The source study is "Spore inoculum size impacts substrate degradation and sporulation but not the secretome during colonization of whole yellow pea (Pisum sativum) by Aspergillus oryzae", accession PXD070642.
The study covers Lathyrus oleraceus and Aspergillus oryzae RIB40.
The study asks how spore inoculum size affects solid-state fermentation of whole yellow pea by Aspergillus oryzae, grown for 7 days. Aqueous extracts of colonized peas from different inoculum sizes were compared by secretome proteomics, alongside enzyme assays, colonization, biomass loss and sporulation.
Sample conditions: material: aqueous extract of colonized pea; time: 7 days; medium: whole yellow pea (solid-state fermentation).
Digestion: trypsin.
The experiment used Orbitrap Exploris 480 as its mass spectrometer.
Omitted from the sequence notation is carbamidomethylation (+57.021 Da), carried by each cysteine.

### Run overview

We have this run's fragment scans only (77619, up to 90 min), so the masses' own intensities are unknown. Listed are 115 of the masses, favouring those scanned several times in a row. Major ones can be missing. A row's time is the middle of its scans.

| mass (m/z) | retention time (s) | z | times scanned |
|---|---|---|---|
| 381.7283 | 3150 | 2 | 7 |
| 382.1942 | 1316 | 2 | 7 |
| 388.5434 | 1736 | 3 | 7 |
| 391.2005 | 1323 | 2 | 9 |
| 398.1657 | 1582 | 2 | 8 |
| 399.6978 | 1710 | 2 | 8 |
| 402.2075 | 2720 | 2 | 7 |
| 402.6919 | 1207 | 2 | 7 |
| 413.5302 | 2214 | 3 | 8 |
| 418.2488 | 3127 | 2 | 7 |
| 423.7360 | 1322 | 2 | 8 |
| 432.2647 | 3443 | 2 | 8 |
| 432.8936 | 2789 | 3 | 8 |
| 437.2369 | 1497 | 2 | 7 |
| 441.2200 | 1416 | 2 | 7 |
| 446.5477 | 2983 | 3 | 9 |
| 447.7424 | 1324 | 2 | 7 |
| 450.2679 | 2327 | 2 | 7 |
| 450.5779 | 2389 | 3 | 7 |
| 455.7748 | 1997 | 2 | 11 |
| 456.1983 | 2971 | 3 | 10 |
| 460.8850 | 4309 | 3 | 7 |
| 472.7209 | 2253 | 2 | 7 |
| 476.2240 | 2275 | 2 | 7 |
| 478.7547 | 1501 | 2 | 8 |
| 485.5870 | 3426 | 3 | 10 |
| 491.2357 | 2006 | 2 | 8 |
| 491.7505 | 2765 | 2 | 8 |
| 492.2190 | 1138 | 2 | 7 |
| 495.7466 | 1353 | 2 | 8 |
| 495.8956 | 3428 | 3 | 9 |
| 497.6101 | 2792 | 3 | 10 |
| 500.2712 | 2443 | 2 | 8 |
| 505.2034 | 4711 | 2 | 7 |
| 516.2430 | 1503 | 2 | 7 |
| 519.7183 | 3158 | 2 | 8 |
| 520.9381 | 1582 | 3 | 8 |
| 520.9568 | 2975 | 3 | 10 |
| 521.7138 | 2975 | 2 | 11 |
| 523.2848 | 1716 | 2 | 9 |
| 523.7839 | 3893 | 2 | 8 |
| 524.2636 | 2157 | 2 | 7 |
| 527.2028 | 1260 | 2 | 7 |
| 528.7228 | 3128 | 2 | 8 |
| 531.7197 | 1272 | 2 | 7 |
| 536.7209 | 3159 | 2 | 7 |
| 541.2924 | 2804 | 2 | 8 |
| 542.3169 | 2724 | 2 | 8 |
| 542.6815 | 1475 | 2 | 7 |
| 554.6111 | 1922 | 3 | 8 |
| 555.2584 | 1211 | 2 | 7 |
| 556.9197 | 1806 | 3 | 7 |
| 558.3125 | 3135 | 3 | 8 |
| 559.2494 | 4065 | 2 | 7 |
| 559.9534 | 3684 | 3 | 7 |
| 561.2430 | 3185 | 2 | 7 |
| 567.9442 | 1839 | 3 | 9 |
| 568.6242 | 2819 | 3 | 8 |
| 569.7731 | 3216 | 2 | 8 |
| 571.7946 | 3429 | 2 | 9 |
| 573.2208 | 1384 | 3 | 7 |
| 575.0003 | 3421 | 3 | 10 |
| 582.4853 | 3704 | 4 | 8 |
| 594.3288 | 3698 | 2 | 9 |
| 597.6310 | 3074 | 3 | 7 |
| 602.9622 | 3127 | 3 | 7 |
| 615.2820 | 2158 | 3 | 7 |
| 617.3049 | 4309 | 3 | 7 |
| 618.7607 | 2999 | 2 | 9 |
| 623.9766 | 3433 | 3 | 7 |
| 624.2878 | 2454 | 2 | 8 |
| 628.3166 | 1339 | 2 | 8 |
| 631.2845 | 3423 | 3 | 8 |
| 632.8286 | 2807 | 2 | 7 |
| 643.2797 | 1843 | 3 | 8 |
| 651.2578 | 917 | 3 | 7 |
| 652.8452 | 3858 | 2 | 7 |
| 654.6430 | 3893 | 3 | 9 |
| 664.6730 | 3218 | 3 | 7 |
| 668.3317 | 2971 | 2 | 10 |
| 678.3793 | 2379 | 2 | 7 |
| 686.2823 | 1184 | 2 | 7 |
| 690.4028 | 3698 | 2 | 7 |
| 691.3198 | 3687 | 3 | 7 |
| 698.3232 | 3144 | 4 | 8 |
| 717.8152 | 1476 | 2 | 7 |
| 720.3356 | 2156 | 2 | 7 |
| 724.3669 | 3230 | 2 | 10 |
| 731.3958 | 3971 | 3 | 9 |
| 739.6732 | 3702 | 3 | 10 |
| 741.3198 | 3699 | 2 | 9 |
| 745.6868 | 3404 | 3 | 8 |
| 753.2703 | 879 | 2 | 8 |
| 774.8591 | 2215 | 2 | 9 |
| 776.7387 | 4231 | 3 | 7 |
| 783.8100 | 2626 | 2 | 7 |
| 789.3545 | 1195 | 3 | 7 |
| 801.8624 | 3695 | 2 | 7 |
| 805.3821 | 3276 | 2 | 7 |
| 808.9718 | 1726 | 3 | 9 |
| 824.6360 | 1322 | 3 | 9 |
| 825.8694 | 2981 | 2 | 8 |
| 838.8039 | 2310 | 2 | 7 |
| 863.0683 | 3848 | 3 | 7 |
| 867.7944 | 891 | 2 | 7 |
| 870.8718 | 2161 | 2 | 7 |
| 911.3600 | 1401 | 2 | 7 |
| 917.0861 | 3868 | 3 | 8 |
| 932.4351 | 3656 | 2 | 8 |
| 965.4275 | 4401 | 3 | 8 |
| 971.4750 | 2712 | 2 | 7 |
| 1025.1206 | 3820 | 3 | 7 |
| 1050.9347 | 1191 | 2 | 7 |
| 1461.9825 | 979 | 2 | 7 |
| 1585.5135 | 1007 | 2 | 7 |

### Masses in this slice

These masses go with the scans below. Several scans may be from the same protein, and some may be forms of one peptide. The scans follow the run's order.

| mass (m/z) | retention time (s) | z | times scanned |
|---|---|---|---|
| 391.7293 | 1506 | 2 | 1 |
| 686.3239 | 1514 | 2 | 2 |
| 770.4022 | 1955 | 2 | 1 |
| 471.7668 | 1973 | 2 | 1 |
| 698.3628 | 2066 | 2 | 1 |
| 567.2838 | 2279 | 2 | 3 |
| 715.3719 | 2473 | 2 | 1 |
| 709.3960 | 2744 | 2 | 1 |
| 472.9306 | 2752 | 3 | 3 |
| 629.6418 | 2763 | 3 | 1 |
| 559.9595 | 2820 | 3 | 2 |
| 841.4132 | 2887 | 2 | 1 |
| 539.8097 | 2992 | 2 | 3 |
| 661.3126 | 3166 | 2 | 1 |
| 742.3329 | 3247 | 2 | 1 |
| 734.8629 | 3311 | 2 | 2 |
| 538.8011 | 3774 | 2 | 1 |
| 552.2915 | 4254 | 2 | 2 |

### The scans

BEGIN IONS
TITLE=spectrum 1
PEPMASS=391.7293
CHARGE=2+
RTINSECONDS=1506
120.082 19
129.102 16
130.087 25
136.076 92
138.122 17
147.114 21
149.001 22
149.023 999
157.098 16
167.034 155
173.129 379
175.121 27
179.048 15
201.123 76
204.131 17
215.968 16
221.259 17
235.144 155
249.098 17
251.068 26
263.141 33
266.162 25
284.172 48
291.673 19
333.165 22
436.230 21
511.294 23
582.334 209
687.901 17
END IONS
Top hit: ISAQVHK
Est. probability: 0.95
Not ruled out: nothing close
Source protein: DNA, SC003 (AO090003001244, Q2UJF0)
Peak labels:
y1: 147.114
y2: 284.172
y4: 511.294
y5: 582.334
y5 2+: 291.673
b2: 201.123
y1-H2O: 129.102
y1-NH3: 130.087
y2-H2O: 266.162
a2: 173.129
AQVH internal: 436.230

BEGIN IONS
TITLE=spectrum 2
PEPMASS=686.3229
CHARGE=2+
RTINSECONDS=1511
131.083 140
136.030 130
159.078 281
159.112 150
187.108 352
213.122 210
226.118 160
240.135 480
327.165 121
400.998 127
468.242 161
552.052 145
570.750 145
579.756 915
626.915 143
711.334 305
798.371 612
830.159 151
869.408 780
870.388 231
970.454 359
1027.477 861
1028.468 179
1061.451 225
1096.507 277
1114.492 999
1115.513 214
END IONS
Top hit: GTVSGTASGADSSFK
Est. probability: 0.99
Not ruled out: nothing close
Source protein: Probable rhamnogalacturonate lyase A (rglA, Q2U0Q1)
Peak labels:
y4: 468.242
y7: 711.334
y8: 798.371
y9: 869.408
y10: 970.454
y11: 1027.477
y12: 1114.492
b2: 159.078
y12-H2O: 1096.507
b3-H2O: 240.135
b4-H2O: 327.165
a2: 131.083
VS-CO internal: 159.112
VS internal: 187.108

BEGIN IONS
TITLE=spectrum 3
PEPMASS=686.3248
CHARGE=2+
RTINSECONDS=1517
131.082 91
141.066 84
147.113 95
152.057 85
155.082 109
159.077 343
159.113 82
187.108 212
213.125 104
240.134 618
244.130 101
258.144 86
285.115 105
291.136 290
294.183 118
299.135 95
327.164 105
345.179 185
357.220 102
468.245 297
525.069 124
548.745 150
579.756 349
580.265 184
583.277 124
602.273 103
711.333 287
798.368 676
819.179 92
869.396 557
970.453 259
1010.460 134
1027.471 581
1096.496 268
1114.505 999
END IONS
The same precursor as scan 2 and at about the same time. Recurring here: that scan's b2, y4, y7, y8, y9, y10, y11 and y12.
Top hit: GTVSGTASGADSSFK
Est. probability: 0.99
Not ruled out: nothing close
Source protein: Probable rhamnogalacturonate lyase A (rglA, Q2U0Q1)
Peak labels:
y1: 147.113
y2: 294.183
y4: 468.245
y5: 583.277
y7: 711.333
y8: 798.368
y9: 869.396
y10: 970.453
y11: 1027.471
y12: 1114.505
b2: 159.077
b3: 258.144
b4: 345.179
y11-NH3: 1010.460
y12-H2O: 1096.496
y12-H2O 2+: 548.745
b2-H2O: 141.066
b3-H2O: 240.134
b4-H2O: 327.164
a2: 131.082
VS-CO internal: 159.113
VS internal: 187.108
VSG internal: 244.130

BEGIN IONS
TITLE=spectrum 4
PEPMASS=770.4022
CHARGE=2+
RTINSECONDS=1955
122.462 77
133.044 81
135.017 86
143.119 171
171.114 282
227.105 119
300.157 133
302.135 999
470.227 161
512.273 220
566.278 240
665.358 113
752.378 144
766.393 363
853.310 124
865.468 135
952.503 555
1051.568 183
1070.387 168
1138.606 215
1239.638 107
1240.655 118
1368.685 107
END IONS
Top hit: VAETSVSVTVGSSTSK at M+1
Est. probability: 0.99
Not ruled out: nothing close
Source protein: Probable rhamnogalacturonate lyase A (rglA, Q2U0Q1)
Peak labels:
y6: 566.278
y7: 665.358
y8: 766.393
y9: 865.468
y10: 952.503
y11: 1051.568
y12: 1138.606
y13: 1239.638
y14: 1368.685
b2: 171.114
b3: 300.157
b5-H2O: 470.227
a2: 143.119
AET internal: 302.135

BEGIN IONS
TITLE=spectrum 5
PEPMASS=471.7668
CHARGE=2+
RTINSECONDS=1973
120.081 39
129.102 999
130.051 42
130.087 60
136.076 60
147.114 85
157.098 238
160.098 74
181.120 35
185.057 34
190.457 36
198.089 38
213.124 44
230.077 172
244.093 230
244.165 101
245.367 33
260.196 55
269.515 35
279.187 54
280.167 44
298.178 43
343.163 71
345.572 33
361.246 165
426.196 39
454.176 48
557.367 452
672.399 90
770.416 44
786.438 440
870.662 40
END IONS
Top hit: GVNDPVTIK
Est. probability: 0.99
Not ruled out: nothing close
Source protein: Probable rhamnogalacturonate lyase A (rglA, Q2U0Q1)
Peak labels:
y1: 147.114
y2: 260.196
y3: 361.246
y5: 557.367
y5 2+: 279.187
y6: 672.399
y7: 786.438
b2: 157.098
y1-NH3: 130.087
a2: 129.102
ND internal: 230.077
PVT-H2O internal: 280.167
PVT internal: 298.178

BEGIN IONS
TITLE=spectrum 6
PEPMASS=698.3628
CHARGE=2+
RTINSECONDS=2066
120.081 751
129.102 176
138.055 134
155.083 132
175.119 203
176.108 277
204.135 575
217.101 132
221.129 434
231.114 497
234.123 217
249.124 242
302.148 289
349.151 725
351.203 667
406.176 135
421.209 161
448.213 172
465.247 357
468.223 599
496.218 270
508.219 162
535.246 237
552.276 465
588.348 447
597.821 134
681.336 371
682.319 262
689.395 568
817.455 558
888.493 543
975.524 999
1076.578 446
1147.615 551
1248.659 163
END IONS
Top hit: FTATSAQTGAATLR
Est. probability: 0.99
Not ruled out: nothing close
Source protein: Probable rhamnogalacturonate lyase A (rglA, Q2U0Q1)
Peak labels:
y1: 175.119
y6: 588.348
y7: 689.395
y8: 817.455
y9: 888.493
y10: 975.524
y11: 1076.578
y12: 1147.615
y13: 1248.659
b2: 249.124
b4: 421.209
b2-H2O: 231.114
b3-H2O: 302.148
a2: 221.129
F immonium: 120.081

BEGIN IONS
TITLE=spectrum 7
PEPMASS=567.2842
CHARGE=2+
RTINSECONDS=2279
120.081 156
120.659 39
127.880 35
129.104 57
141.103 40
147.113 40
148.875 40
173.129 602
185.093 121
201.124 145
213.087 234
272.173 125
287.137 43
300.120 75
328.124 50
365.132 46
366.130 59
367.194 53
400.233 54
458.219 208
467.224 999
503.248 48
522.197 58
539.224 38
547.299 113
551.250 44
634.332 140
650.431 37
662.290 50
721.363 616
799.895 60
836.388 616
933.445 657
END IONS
Top hit: SLPDSSFQPR
Est. probability: 0.99
Not ruled out: nothing close
Source protein: Leucine aminopeptidase 2 (AO090011000940, Q2TZ99)
Peak labels:
y2: 272.173
y3: 400.233
y4: 547.299
y5: 634.332
y6: 721.363
y7: 836.388
y8: 933.445
y8 2+: 467.224
b2: 201.124
y8-H2O 2+: 458.219
a2: 173.129
PD-CO internal: 185.093
PD internal: 213.087
PDS internal: 300.120
F immonium: 120.081

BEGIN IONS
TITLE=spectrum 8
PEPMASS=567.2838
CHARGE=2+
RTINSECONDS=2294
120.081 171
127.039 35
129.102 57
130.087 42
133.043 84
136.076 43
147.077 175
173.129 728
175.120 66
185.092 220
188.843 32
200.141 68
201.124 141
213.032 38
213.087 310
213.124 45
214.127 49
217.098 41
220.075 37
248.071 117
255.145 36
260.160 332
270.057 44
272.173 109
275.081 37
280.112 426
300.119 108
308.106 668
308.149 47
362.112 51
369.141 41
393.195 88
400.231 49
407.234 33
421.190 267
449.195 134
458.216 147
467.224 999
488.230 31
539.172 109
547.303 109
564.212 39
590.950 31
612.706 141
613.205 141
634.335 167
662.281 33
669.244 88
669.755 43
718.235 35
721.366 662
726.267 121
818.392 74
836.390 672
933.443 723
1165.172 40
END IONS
Same precursor as scan 7 and at about the same time. Shared peaks include scan 7's y2, y3, y4, y5, y6, y7, y8 and y8 2+.
Top hit: SLPDSSFQPR
Est. probability: 0.99
Not ruled out: nothing close
Source protein: Leucine aminopeptidase 2 (AO090011000940, Q2TZ99)
Peak labels:
y1: 175.120
y2: 272.173
y3: 400.231
y4: 547.303
y5: 634.335
y6: 721.366
y7: 836.390
y8: 933.443
y8 2+: 467.224
b2: 201.124
y2-NH3: 255.145
y7-H2O: 818.392
y8-H2O 2+: 458.216
a2: 173.129
PD-CO internal: 185.092
PD internal: 213.087
PDS internal: 300.119
PDSSFQ internal: 662.281
F immonium: 120.081

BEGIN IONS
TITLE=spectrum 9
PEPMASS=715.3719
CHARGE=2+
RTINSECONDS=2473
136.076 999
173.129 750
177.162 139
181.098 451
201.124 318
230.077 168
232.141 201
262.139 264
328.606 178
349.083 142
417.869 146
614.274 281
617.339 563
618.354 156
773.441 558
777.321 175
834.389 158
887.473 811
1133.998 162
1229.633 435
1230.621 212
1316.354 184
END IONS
Top hit: TVDNLNGVTNAVGR
Est. probability: 0.90
Not ruled out: nothing close
Source protein: DNA, SC003 (AO090003001244, Q2UJF0)
Peak labels:
y2: 232.141
y6: 617.339
y9: 887.473
y12: 1229.633
b2: 201.124
a2: 173.129
DN internal: 230.077

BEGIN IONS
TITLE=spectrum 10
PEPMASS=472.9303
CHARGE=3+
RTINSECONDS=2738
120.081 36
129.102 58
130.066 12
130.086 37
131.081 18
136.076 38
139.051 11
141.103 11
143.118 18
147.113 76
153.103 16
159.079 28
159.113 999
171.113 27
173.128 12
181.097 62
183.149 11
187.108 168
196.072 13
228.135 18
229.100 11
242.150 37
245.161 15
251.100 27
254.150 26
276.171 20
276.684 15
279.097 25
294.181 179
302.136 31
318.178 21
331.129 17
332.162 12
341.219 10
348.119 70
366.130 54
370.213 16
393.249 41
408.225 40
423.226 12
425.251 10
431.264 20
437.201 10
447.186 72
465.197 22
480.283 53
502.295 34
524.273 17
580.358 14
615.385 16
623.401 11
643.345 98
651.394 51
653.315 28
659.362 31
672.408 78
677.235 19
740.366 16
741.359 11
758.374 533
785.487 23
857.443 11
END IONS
Top hit: VNRPLAIETFEK
Est. probability: 0.80
Not ruled out: VNRPLAIETEFK 0.05
These differ by one swap of neighbours.
Source protein: Leucine aminopeptidase 2 (AO090011000940, Q2TZ99), if the peptide is right
Peak labels for the leading candidate:
y1: 147.113
y3: 423.226
y4: 524.273
y5: 653.315
y11 2+: 659.362
b5: 580.358
b6: 651.394
y1-H2O: 129.102
y1-NH3: 130.086
a6: 623.401
F immonium: 120.081
Probably co-isolated: GTLGLALGNK/2 at m/z 472.28, with y3 318.178, y4 431.264, y5 502.295, y6 615.385, y7 672.408, y8 785.487

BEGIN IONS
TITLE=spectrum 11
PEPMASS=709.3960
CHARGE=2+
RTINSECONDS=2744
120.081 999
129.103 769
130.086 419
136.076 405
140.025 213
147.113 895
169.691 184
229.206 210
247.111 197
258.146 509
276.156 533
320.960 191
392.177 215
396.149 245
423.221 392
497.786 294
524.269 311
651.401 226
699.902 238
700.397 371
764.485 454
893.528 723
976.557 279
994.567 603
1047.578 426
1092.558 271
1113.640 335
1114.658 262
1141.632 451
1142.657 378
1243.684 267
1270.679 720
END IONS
Top hit: VNRPLAIETFEK at M+1
Est. probability: 0.99
Not ruled out: nothing close
Source protein: Leucine aminopeptidase 2 (AO090011000940, Q2TZ99)
Peak labels:
y1: 147.113
y2: 276.156
y3: 423.221
y4: 524.269
y9: 1047.578
b6: 651.401
b7: 764.485
b8: 893.528
b9: 994.567
b9 2+: 497.786
b10: 1141.632
b11: 1270.679
y1-H2O: 129.103
y1-NH3: 130.086
y2-H2O: 258.146
b9-H2O: 976.557
a10: 1113.640
p-H2O 2+: 699.902
p-NH3 2+: 700.397
F immonium: 120.081

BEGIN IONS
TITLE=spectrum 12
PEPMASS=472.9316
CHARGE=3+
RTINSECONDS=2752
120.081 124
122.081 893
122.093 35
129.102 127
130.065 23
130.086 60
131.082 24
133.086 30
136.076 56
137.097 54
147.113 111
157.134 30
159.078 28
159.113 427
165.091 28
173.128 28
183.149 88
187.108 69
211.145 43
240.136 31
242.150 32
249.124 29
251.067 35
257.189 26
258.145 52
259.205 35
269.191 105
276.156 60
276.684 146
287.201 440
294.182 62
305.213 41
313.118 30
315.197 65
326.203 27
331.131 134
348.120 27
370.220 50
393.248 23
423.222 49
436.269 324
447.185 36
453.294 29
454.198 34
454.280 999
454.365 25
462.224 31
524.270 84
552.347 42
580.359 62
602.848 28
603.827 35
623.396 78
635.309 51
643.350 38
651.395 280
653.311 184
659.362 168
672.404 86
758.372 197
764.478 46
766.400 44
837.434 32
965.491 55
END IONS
Top hit: VNRPLAIETFEK
Est. probability: 0.99
Not ruled out: nothing close
Source protein: Leucine aminopeptidase 2 (AO090011000940, Q2TZ99)
Peak labels:
y1: 147.113
y2: 276.156
y3: 423.222
y4: 524.270
y5: 653.311
y6: 766.400
y7: 837.434
y11 2+: 659.362
b3: 370.220
b5: 580.359
b6: 651.395
b6 2+: 326.203
b7: 764.478
y1-H2O: 129.102
y1-NH3: 130.086
y2-H2O: 258.145
y5-H2O: 635.309
a6: 623.396
F immonium: 120.081

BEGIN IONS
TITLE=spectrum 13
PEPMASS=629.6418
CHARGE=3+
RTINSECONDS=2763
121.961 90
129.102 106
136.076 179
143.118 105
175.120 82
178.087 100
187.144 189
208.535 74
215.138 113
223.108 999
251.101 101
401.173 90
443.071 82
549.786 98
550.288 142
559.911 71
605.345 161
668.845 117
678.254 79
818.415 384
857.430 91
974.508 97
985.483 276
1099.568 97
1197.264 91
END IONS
Top hit: SYGEITHLGAHDSPFVR at M+1
Est. probability: 0.90
Not ruled out: nothing close
Source protein: DNA, SC003 (AO090003001244, Q2UJF0)
Peak labels:
y1: 175.120
y5: 605.345
y7: 857.430
y9: 985.483
y10 2+: 549.786
y12 2+: 668.845
y15 2+: 818.415
b2: 251.101
a2: 223.108
IT-CO internal: 187.144
IT internal: 215.138
Y immonium: 136.076
y10 2+ M+1: 550.288

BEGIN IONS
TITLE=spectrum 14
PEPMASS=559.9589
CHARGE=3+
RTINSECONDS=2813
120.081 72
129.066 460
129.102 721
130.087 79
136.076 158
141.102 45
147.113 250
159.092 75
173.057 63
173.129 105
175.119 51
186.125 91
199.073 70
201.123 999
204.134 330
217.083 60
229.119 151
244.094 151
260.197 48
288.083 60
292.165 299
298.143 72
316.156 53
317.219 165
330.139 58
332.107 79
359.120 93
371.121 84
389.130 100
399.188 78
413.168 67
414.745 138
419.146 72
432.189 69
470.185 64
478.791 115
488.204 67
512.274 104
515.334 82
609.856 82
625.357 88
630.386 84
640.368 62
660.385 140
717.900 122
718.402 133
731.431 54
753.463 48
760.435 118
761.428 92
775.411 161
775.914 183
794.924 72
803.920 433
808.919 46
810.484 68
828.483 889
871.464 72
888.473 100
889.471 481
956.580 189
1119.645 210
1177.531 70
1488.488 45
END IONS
Top hit: AGDDTVYKPTAELLGK
Est. probability: 0.99
Not ruled out: nothing close
Source protein: Leucine aminopeptidase 2 (AO090011000940, Q2TZ99)
Peak labels:
y1: 147.113
y2: 204.134
y3: 317.219
y6: 630.386
y7: 731.431
y8: 828.483
y8 2+: 414.745
y9: 956.580
y9 2+: 478.791
y10: 1119.645
y11 2+: 609.856
y12 2+: 660.385
y13 2+: 717.900
y14 2+: 775.411
y15 2+: 803.920
b2: 129.066
b3: 244.094
b4: 359.120
y1-H2O: 129.102
y1-NH3: 130.087
y2-H2O: 186.125
y15-H2O 2+: 794.924
GD internal: 173.057
TV-CO internal: 173.129
DT-H2O internal: 199.073
TV internal: 201.123
DT internal: 217.083
GDD internal: 288.083
YK internal: 292.165
DDT internal: 332.107
GDDT internal: 389.130
PTAE internal: 399.188
PTAEL internal: 512.274
PTAELL internal: 625.357
Y immonium: 136.076
y13 2+ M+1: 718.402
y14 2+ M+1: 775.914

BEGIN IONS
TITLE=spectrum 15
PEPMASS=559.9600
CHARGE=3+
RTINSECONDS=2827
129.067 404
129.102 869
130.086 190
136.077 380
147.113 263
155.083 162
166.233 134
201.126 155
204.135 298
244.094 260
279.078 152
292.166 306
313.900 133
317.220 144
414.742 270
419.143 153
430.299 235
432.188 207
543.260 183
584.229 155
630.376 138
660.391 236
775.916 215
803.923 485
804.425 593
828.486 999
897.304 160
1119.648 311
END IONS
The same precursor as scan 14 and at about the same time. Recurring here: scan 14's y2, y3, y6, y8, y8 2+, y10, y12 2+ and y15 2+.
Top hit: AGDDTVYKPTAELLGK
Est. probability: 0.99
Not ruled out: nothing close
Source protein: Leucine aminopeptidase 2 (AO090011000940, Q2TZ99)
Peak labels:
y1: 147.113
y2: 204.135
y3: 317.220
y4: 430.299
y6: 630.376
y8: 828.486
y8 2+: 414.742
y10: 1119.648
y12 2+: 660.391
y15 2+: 803.923
b2: 129.067
b3: 244.094
y1-H2O: 129.102
y1-NH3: 130.086
TV internal: 201.126
YK internal: 292.166
Y immonium: 136.077
y15 2+ M+1: 804.425

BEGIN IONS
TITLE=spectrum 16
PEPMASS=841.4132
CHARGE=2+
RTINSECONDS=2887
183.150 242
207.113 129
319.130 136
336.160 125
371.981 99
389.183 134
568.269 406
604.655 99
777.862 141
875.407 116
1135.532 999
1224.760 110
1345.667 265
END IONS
Top hit: AYTPIPYNQNCALR at M+1
Est. probability: 0.60
Not ruled out: something else 0.40
Source protein: DNA, SC023 (AO090023000113, Q2UIC4), if the peptide is right
Peak labels:
y7: 875.407
y9: 1135.532
y9 2+: 568.269
y11: 1345.667
a2: 207.113

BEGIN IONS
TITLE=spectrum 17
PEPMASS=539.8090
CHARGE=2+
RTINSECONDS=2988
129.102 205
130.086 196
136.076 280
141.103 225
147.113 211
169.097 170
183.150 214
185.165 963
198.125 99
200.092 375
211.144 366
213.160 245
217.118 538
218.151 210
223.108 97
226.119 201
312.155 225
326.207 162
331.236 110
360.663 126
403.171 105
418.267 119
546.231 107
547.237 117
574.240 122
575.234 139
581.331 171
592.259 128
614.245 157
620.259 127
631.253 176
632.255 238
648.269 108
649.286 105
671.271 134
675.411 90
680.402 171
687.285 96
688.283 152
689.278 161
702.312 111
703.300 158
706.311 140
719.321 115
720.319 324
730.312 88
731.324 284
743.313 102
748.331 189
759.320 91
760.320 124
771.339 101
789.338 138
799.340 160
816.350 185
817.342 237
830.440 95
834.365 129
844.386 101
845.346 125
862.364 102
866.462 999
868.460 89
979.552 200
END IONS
Top hit: VLGEVYSLAK
Est. probability: 0.99
Not ruled out: nothing close
Source protein: Leucine aminopeptidase 2 (AO090011000940, Q2TZ99)
Peak labels:
y1: 147.113
y2: 218.151
y3: 331.236
y4: 418.267
y5: 581.331
y6: 680.402
y8: 866.462
y9: 979.552
b2: 213.160
y1-H2O: 129.102
y1-NH3: 130.086
a2: 185.165
Y immonium: 136.076

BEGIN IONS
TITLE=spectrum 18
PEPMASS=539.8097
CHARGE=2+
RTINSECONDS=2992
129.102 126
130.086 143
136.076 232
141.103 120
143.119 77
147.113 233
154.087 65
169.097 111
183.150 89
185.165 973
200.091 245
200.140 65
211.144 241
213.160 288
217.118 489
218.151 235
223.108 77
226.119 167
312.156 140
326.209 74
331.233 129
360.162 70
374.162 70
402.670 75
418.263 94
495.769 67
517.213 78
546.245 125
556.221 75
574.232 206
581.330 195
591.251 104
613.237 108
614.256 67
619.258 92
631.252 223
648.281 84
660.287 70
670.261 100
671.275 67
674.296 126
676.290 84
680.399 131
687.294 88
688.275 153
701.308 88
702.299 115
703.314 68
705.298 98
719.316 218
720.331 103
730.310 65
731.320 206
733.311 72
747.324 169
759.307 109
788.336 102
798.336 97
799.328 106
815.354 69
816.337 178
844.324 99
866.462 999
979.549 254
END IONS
The same precursor as scan 17 and at about the same time. Shared peaks include scan 17's y1, y2, y3, y4, y5, y6, y8 and y9.
Top hit: VLGEVYSLAK
Est. probability: 0.99
Not ruled out: nothing close
Source protein: Leucine aminopeptidase 2 (AO090011000940, Q2TZ99)
Peak labels:
y1: 147.113
y2: 218.151
y3: 331.233
y4: 418.263
y5: 581.330
y6: 680.399
y8: 866.462
y9: 979.549
b2: 213.160
y1-H2O: 129.102
y1-NH3: 130.086
y2-H2O: 200.140
a2: 185.165
Y immonium: 136.076

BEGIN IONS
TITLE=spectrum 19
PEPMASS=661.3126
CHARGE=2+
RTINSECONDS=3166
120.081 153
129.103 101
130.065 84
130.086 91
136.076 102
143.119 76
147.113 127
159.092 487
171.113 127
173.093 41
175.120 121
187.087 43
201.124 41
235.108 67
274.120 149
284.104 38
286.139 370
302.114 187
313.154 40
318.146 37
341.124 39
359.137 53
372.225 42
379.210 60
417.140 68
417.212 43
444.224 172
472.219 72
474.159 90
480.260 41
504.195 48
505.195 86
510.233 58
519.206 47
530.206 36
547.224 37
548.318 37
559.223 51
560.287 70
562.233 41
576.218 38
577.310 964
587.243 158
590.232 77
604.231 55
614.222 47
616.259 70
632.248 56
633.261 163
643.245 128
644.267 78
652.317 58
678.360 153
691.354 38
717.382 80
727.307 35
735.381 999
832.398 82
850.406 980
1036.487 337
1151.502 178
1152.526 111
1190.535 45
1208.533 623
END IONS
Top hit: IGDWDGTPTGFR
Est. probability: 0.99
Not ruled out: nothing close
Source protein: Probable rhamnogalacturonate lyase A (rglA, Q2U0Q1)
Peak labels:
y1: 175.120
y3: 379.210
y4: 480.260
y5: 577.310
y6: 678.360
y7: 735.381
y8: 850.406
y9: 1036.487
y10: 1151.502
y11: 1208.533
b2: 171.113
b3: 286.139
b4: 472.219
b5: 587.243
b6: 644.267
y5-NH3: 560.287
y8-H2O: 832.398
y9-NH3 2+: 510.233
y11-H2O: 1190.535
b7-H2O: 727.307
a2: 143.119
a4: 444.224
DW-CO internal: 274.120
DW internal: 302.114
GDW internal: 359.137
DWD internal: 417.140
GDWD internal: 474.159
F immonium: 120.081
W immonium: 159.092

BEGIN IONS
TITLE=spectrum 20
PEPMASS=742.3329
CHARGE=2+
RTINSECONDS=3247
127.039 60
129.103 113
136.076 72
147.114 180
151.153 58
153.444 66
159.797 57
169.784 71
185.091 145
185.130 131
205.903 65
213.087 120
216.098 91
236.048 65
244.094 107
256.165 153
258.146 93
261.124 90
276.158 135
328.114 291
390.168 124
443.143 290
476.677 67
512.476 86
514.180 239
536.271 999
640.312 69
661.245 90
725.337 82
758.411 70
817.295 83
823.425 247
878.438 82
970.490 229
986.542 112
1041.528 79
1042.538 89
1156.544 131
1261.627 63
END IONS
Top hit: DPDDAFSSIPYEK
Est. probability: 0.99
Not ruled out: nothing close
Source protein: Leucine aminopeptidase 2 (AO090011000940, Q2TZ99)
Peak labels:
y1: 147.114
y2: 276.158
y4: 536.271
y7: 823.425
y8: 970.490
y9: 1041.528
y10: 1156.544
b2: 213.087
b3: 328.114
b4: 443.143
b5: 514.180
b6: 661.245
y1-H2O: 129.103
y2-H2O: 258.146
b8-H2O: 817.295
a2: 185.091
PY internal: 261.124
PYE internal: 390.168
Y immonium: 136.076
y9 M+1: 1042.538

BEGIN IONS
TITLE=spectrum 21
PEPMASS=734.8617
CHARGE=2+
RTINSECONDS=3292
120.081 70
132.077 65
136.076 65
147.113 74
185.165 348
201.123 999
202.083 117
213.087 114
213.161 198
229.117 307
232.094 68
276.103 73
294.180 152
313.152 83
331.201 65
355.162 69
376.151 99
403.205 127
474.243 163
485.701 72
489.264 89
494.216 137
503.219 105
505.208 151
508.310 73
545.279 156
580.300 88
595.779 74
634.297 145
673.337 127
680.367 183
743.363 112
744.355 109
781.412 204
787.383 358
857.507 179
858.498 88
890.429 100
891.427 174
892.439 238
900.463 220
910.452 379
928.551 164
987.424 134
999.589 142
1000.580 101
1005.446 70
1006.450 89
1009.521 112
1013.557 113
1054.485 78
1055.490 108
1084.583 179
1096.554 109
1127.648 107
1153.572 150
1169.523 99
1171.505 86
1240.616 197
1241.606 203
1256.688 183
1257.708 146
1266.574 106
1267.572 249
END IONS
Top hit: DISGSVETGDTIFK
Est. probability: 0.99
Not ruled out: nothing close
Source protein: Probable rhamnogalacturonate lyase A (rglA, Q2U0Q1)
Peak labels:
y1: 147.113
y2: 294.180
y4: 508.310
y6: 680.367
y7: 781.412
y8: 910.452
y9: 1009.521
y10: 1096.554
y11: 1153.572
y12: 1240.616
b2: 229.117
y8-H2O: 892.439
b4-H2O: 355.162
a2: 201.123
SGS internal: 232.094
F immonium: 120.081
Probably co-isolated: M(ox)QQTPTTNSIALLNQAAGGNR/3 at m/z 734.70, with b2 276.103, y4 403.205, y5 474.243, b4 505.208, y6 545.279, y7 673.337, y8 787.383, y9 900.463, y11 1084.583

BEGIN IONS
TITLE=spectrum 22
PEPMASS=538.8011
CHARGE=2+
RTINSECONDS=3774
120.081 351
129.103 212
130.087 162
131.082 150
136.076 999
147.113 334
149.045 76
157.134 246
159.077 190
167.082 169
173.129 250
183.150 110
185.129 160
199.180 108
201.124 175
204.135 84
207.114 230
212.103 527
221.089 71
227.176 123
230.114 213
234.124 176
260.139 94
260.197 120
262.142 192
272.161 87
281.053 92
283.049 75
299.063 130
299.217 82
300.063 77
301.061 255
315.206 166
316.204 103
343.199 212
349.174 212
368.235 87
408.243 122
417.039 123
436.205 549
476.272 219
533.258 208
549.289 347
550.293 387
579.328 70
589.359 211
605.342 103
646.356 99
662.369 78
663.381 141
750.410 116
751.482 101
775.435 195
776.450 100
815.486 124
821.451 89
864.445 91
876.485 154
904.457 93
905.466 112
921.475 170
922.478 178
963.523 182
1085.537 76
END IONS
Top hit: LSTWLSEIK
Est. probability: 0.99
Not ruled out: nothing close
Source protein: DNA, SC003 (AO090003001244, Q2UJF0)
Peak labels:
y1: 147.113
y2: 260.197
y4: 476.272
y5: 589.359
y6: 775.435
y7: 876.485
y8: 963.523
b2: 201.124
y1-H2O: 129.103
y1-NH3: 130.087
a2: 173.129

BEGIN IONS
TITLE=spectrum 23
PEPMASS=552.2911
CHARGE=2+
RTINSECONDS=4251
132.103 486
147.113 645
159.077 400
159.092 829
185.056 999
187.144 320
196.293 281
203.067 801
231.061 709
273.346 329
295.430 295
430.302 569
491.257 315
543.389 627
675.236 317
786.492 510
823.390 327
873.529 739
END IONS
Top hit: DDSGWIGLIK
Est. probability: 0.99
Not ruled out: nothing close
Source protein: DNA, SC023 (AO090023000113, Q2UIC4)
Peak labels:
y1: 147.113
y4: 430.302
y5: 543.389
y7: 786.492
y8: 873.529
b2: 231.061
a2: 203.067
W immonium: 159.092

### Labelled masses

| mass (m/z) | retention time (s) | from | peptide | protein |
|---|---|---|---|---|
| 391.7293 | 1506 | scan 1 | ISAQVHK | DNA, SC003 (Q2UJF0) |
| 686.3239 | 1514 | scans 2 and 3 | GTVSGTASGADSSFK | rglA |
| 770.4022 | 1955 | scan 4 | VAETSVSVTVGSSTSK at M+1 | rglA |
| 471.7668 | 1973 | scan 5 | GVNDPVTIK | rglA |
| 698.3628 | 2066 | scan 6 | FTATSAQTGAATLR | rglA |
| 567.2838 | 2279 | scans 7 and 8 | SLPDSSFQPR | AO090011000940 |
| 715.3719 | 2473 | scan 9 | TVDNLNGVTNAVGR | DNA, SC003 (Q2UJF0) |
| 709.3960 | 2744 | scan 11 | VNRPLAIETFEK at M+1 | AO090011000940 |
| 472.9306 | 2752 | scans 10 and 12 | VNRPLAIETFEK | AO090011000940 |
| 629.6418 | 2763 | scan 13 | SYGEITHLGAHDSPFVR at M+1 | DNA, SC003 (Q2UJF0) |
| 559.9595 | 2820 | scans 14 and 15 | AGDDTVYKPTAELLGK | AO090011000940 |
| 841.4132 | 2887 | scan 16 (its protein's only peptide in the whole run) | AYTPIPYNQNCALR at M+1 (uncertain) | DNA, SC023 (Q2UIC4), if the peptide is right (rests on one peptide) |
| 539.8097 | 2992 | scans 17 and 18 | VLGEVYSLAK | AO090011000940 |
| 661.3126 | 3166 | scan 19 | IGDWDGTPTGFR | rglA |
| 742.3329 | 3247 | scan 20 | DPDDAFSSIPYEK | AO090011000940 |
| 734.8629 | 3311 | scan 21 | DISGSVETGDTIFK | rglA |
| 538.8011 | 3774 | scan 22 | LSTWLSEIK | DNA, SC003 (Q2UJF0) |
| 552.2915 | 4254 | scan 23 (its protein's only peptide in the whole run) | DDSGWIGLIK | DNA, SC023 (Q2UIC4) (rests on one peptide) |

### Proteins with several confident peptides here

- Scans 1, 9, 13 and 22: 4 peptides of DNA, SC003 (AO090003001244, Q2UJF0). These scans cover residues 85-101, 128-134, 154-162 and 354-367 of its 424 residues.
- Scans 2, 3, 4, 5, 6, 19 and 21: 6 peptides of Probable rhamnogalacturonate lyase A (rglA, Q2U0Q1). These scans cover residues 278-292, 335-376 and 416-438 of its 528 residues.
- Scans 7, 8, 11, 12, 14, 15, 17, 18 and 20: 5 peptides of Leucine aminopeptidase 2 (AO090011000940, Q2TZ99). These scans cover residues 376-388, 481-490, 523-532, 549-564 and 581-592 of its 615 residues. Scan 10 may belong here too.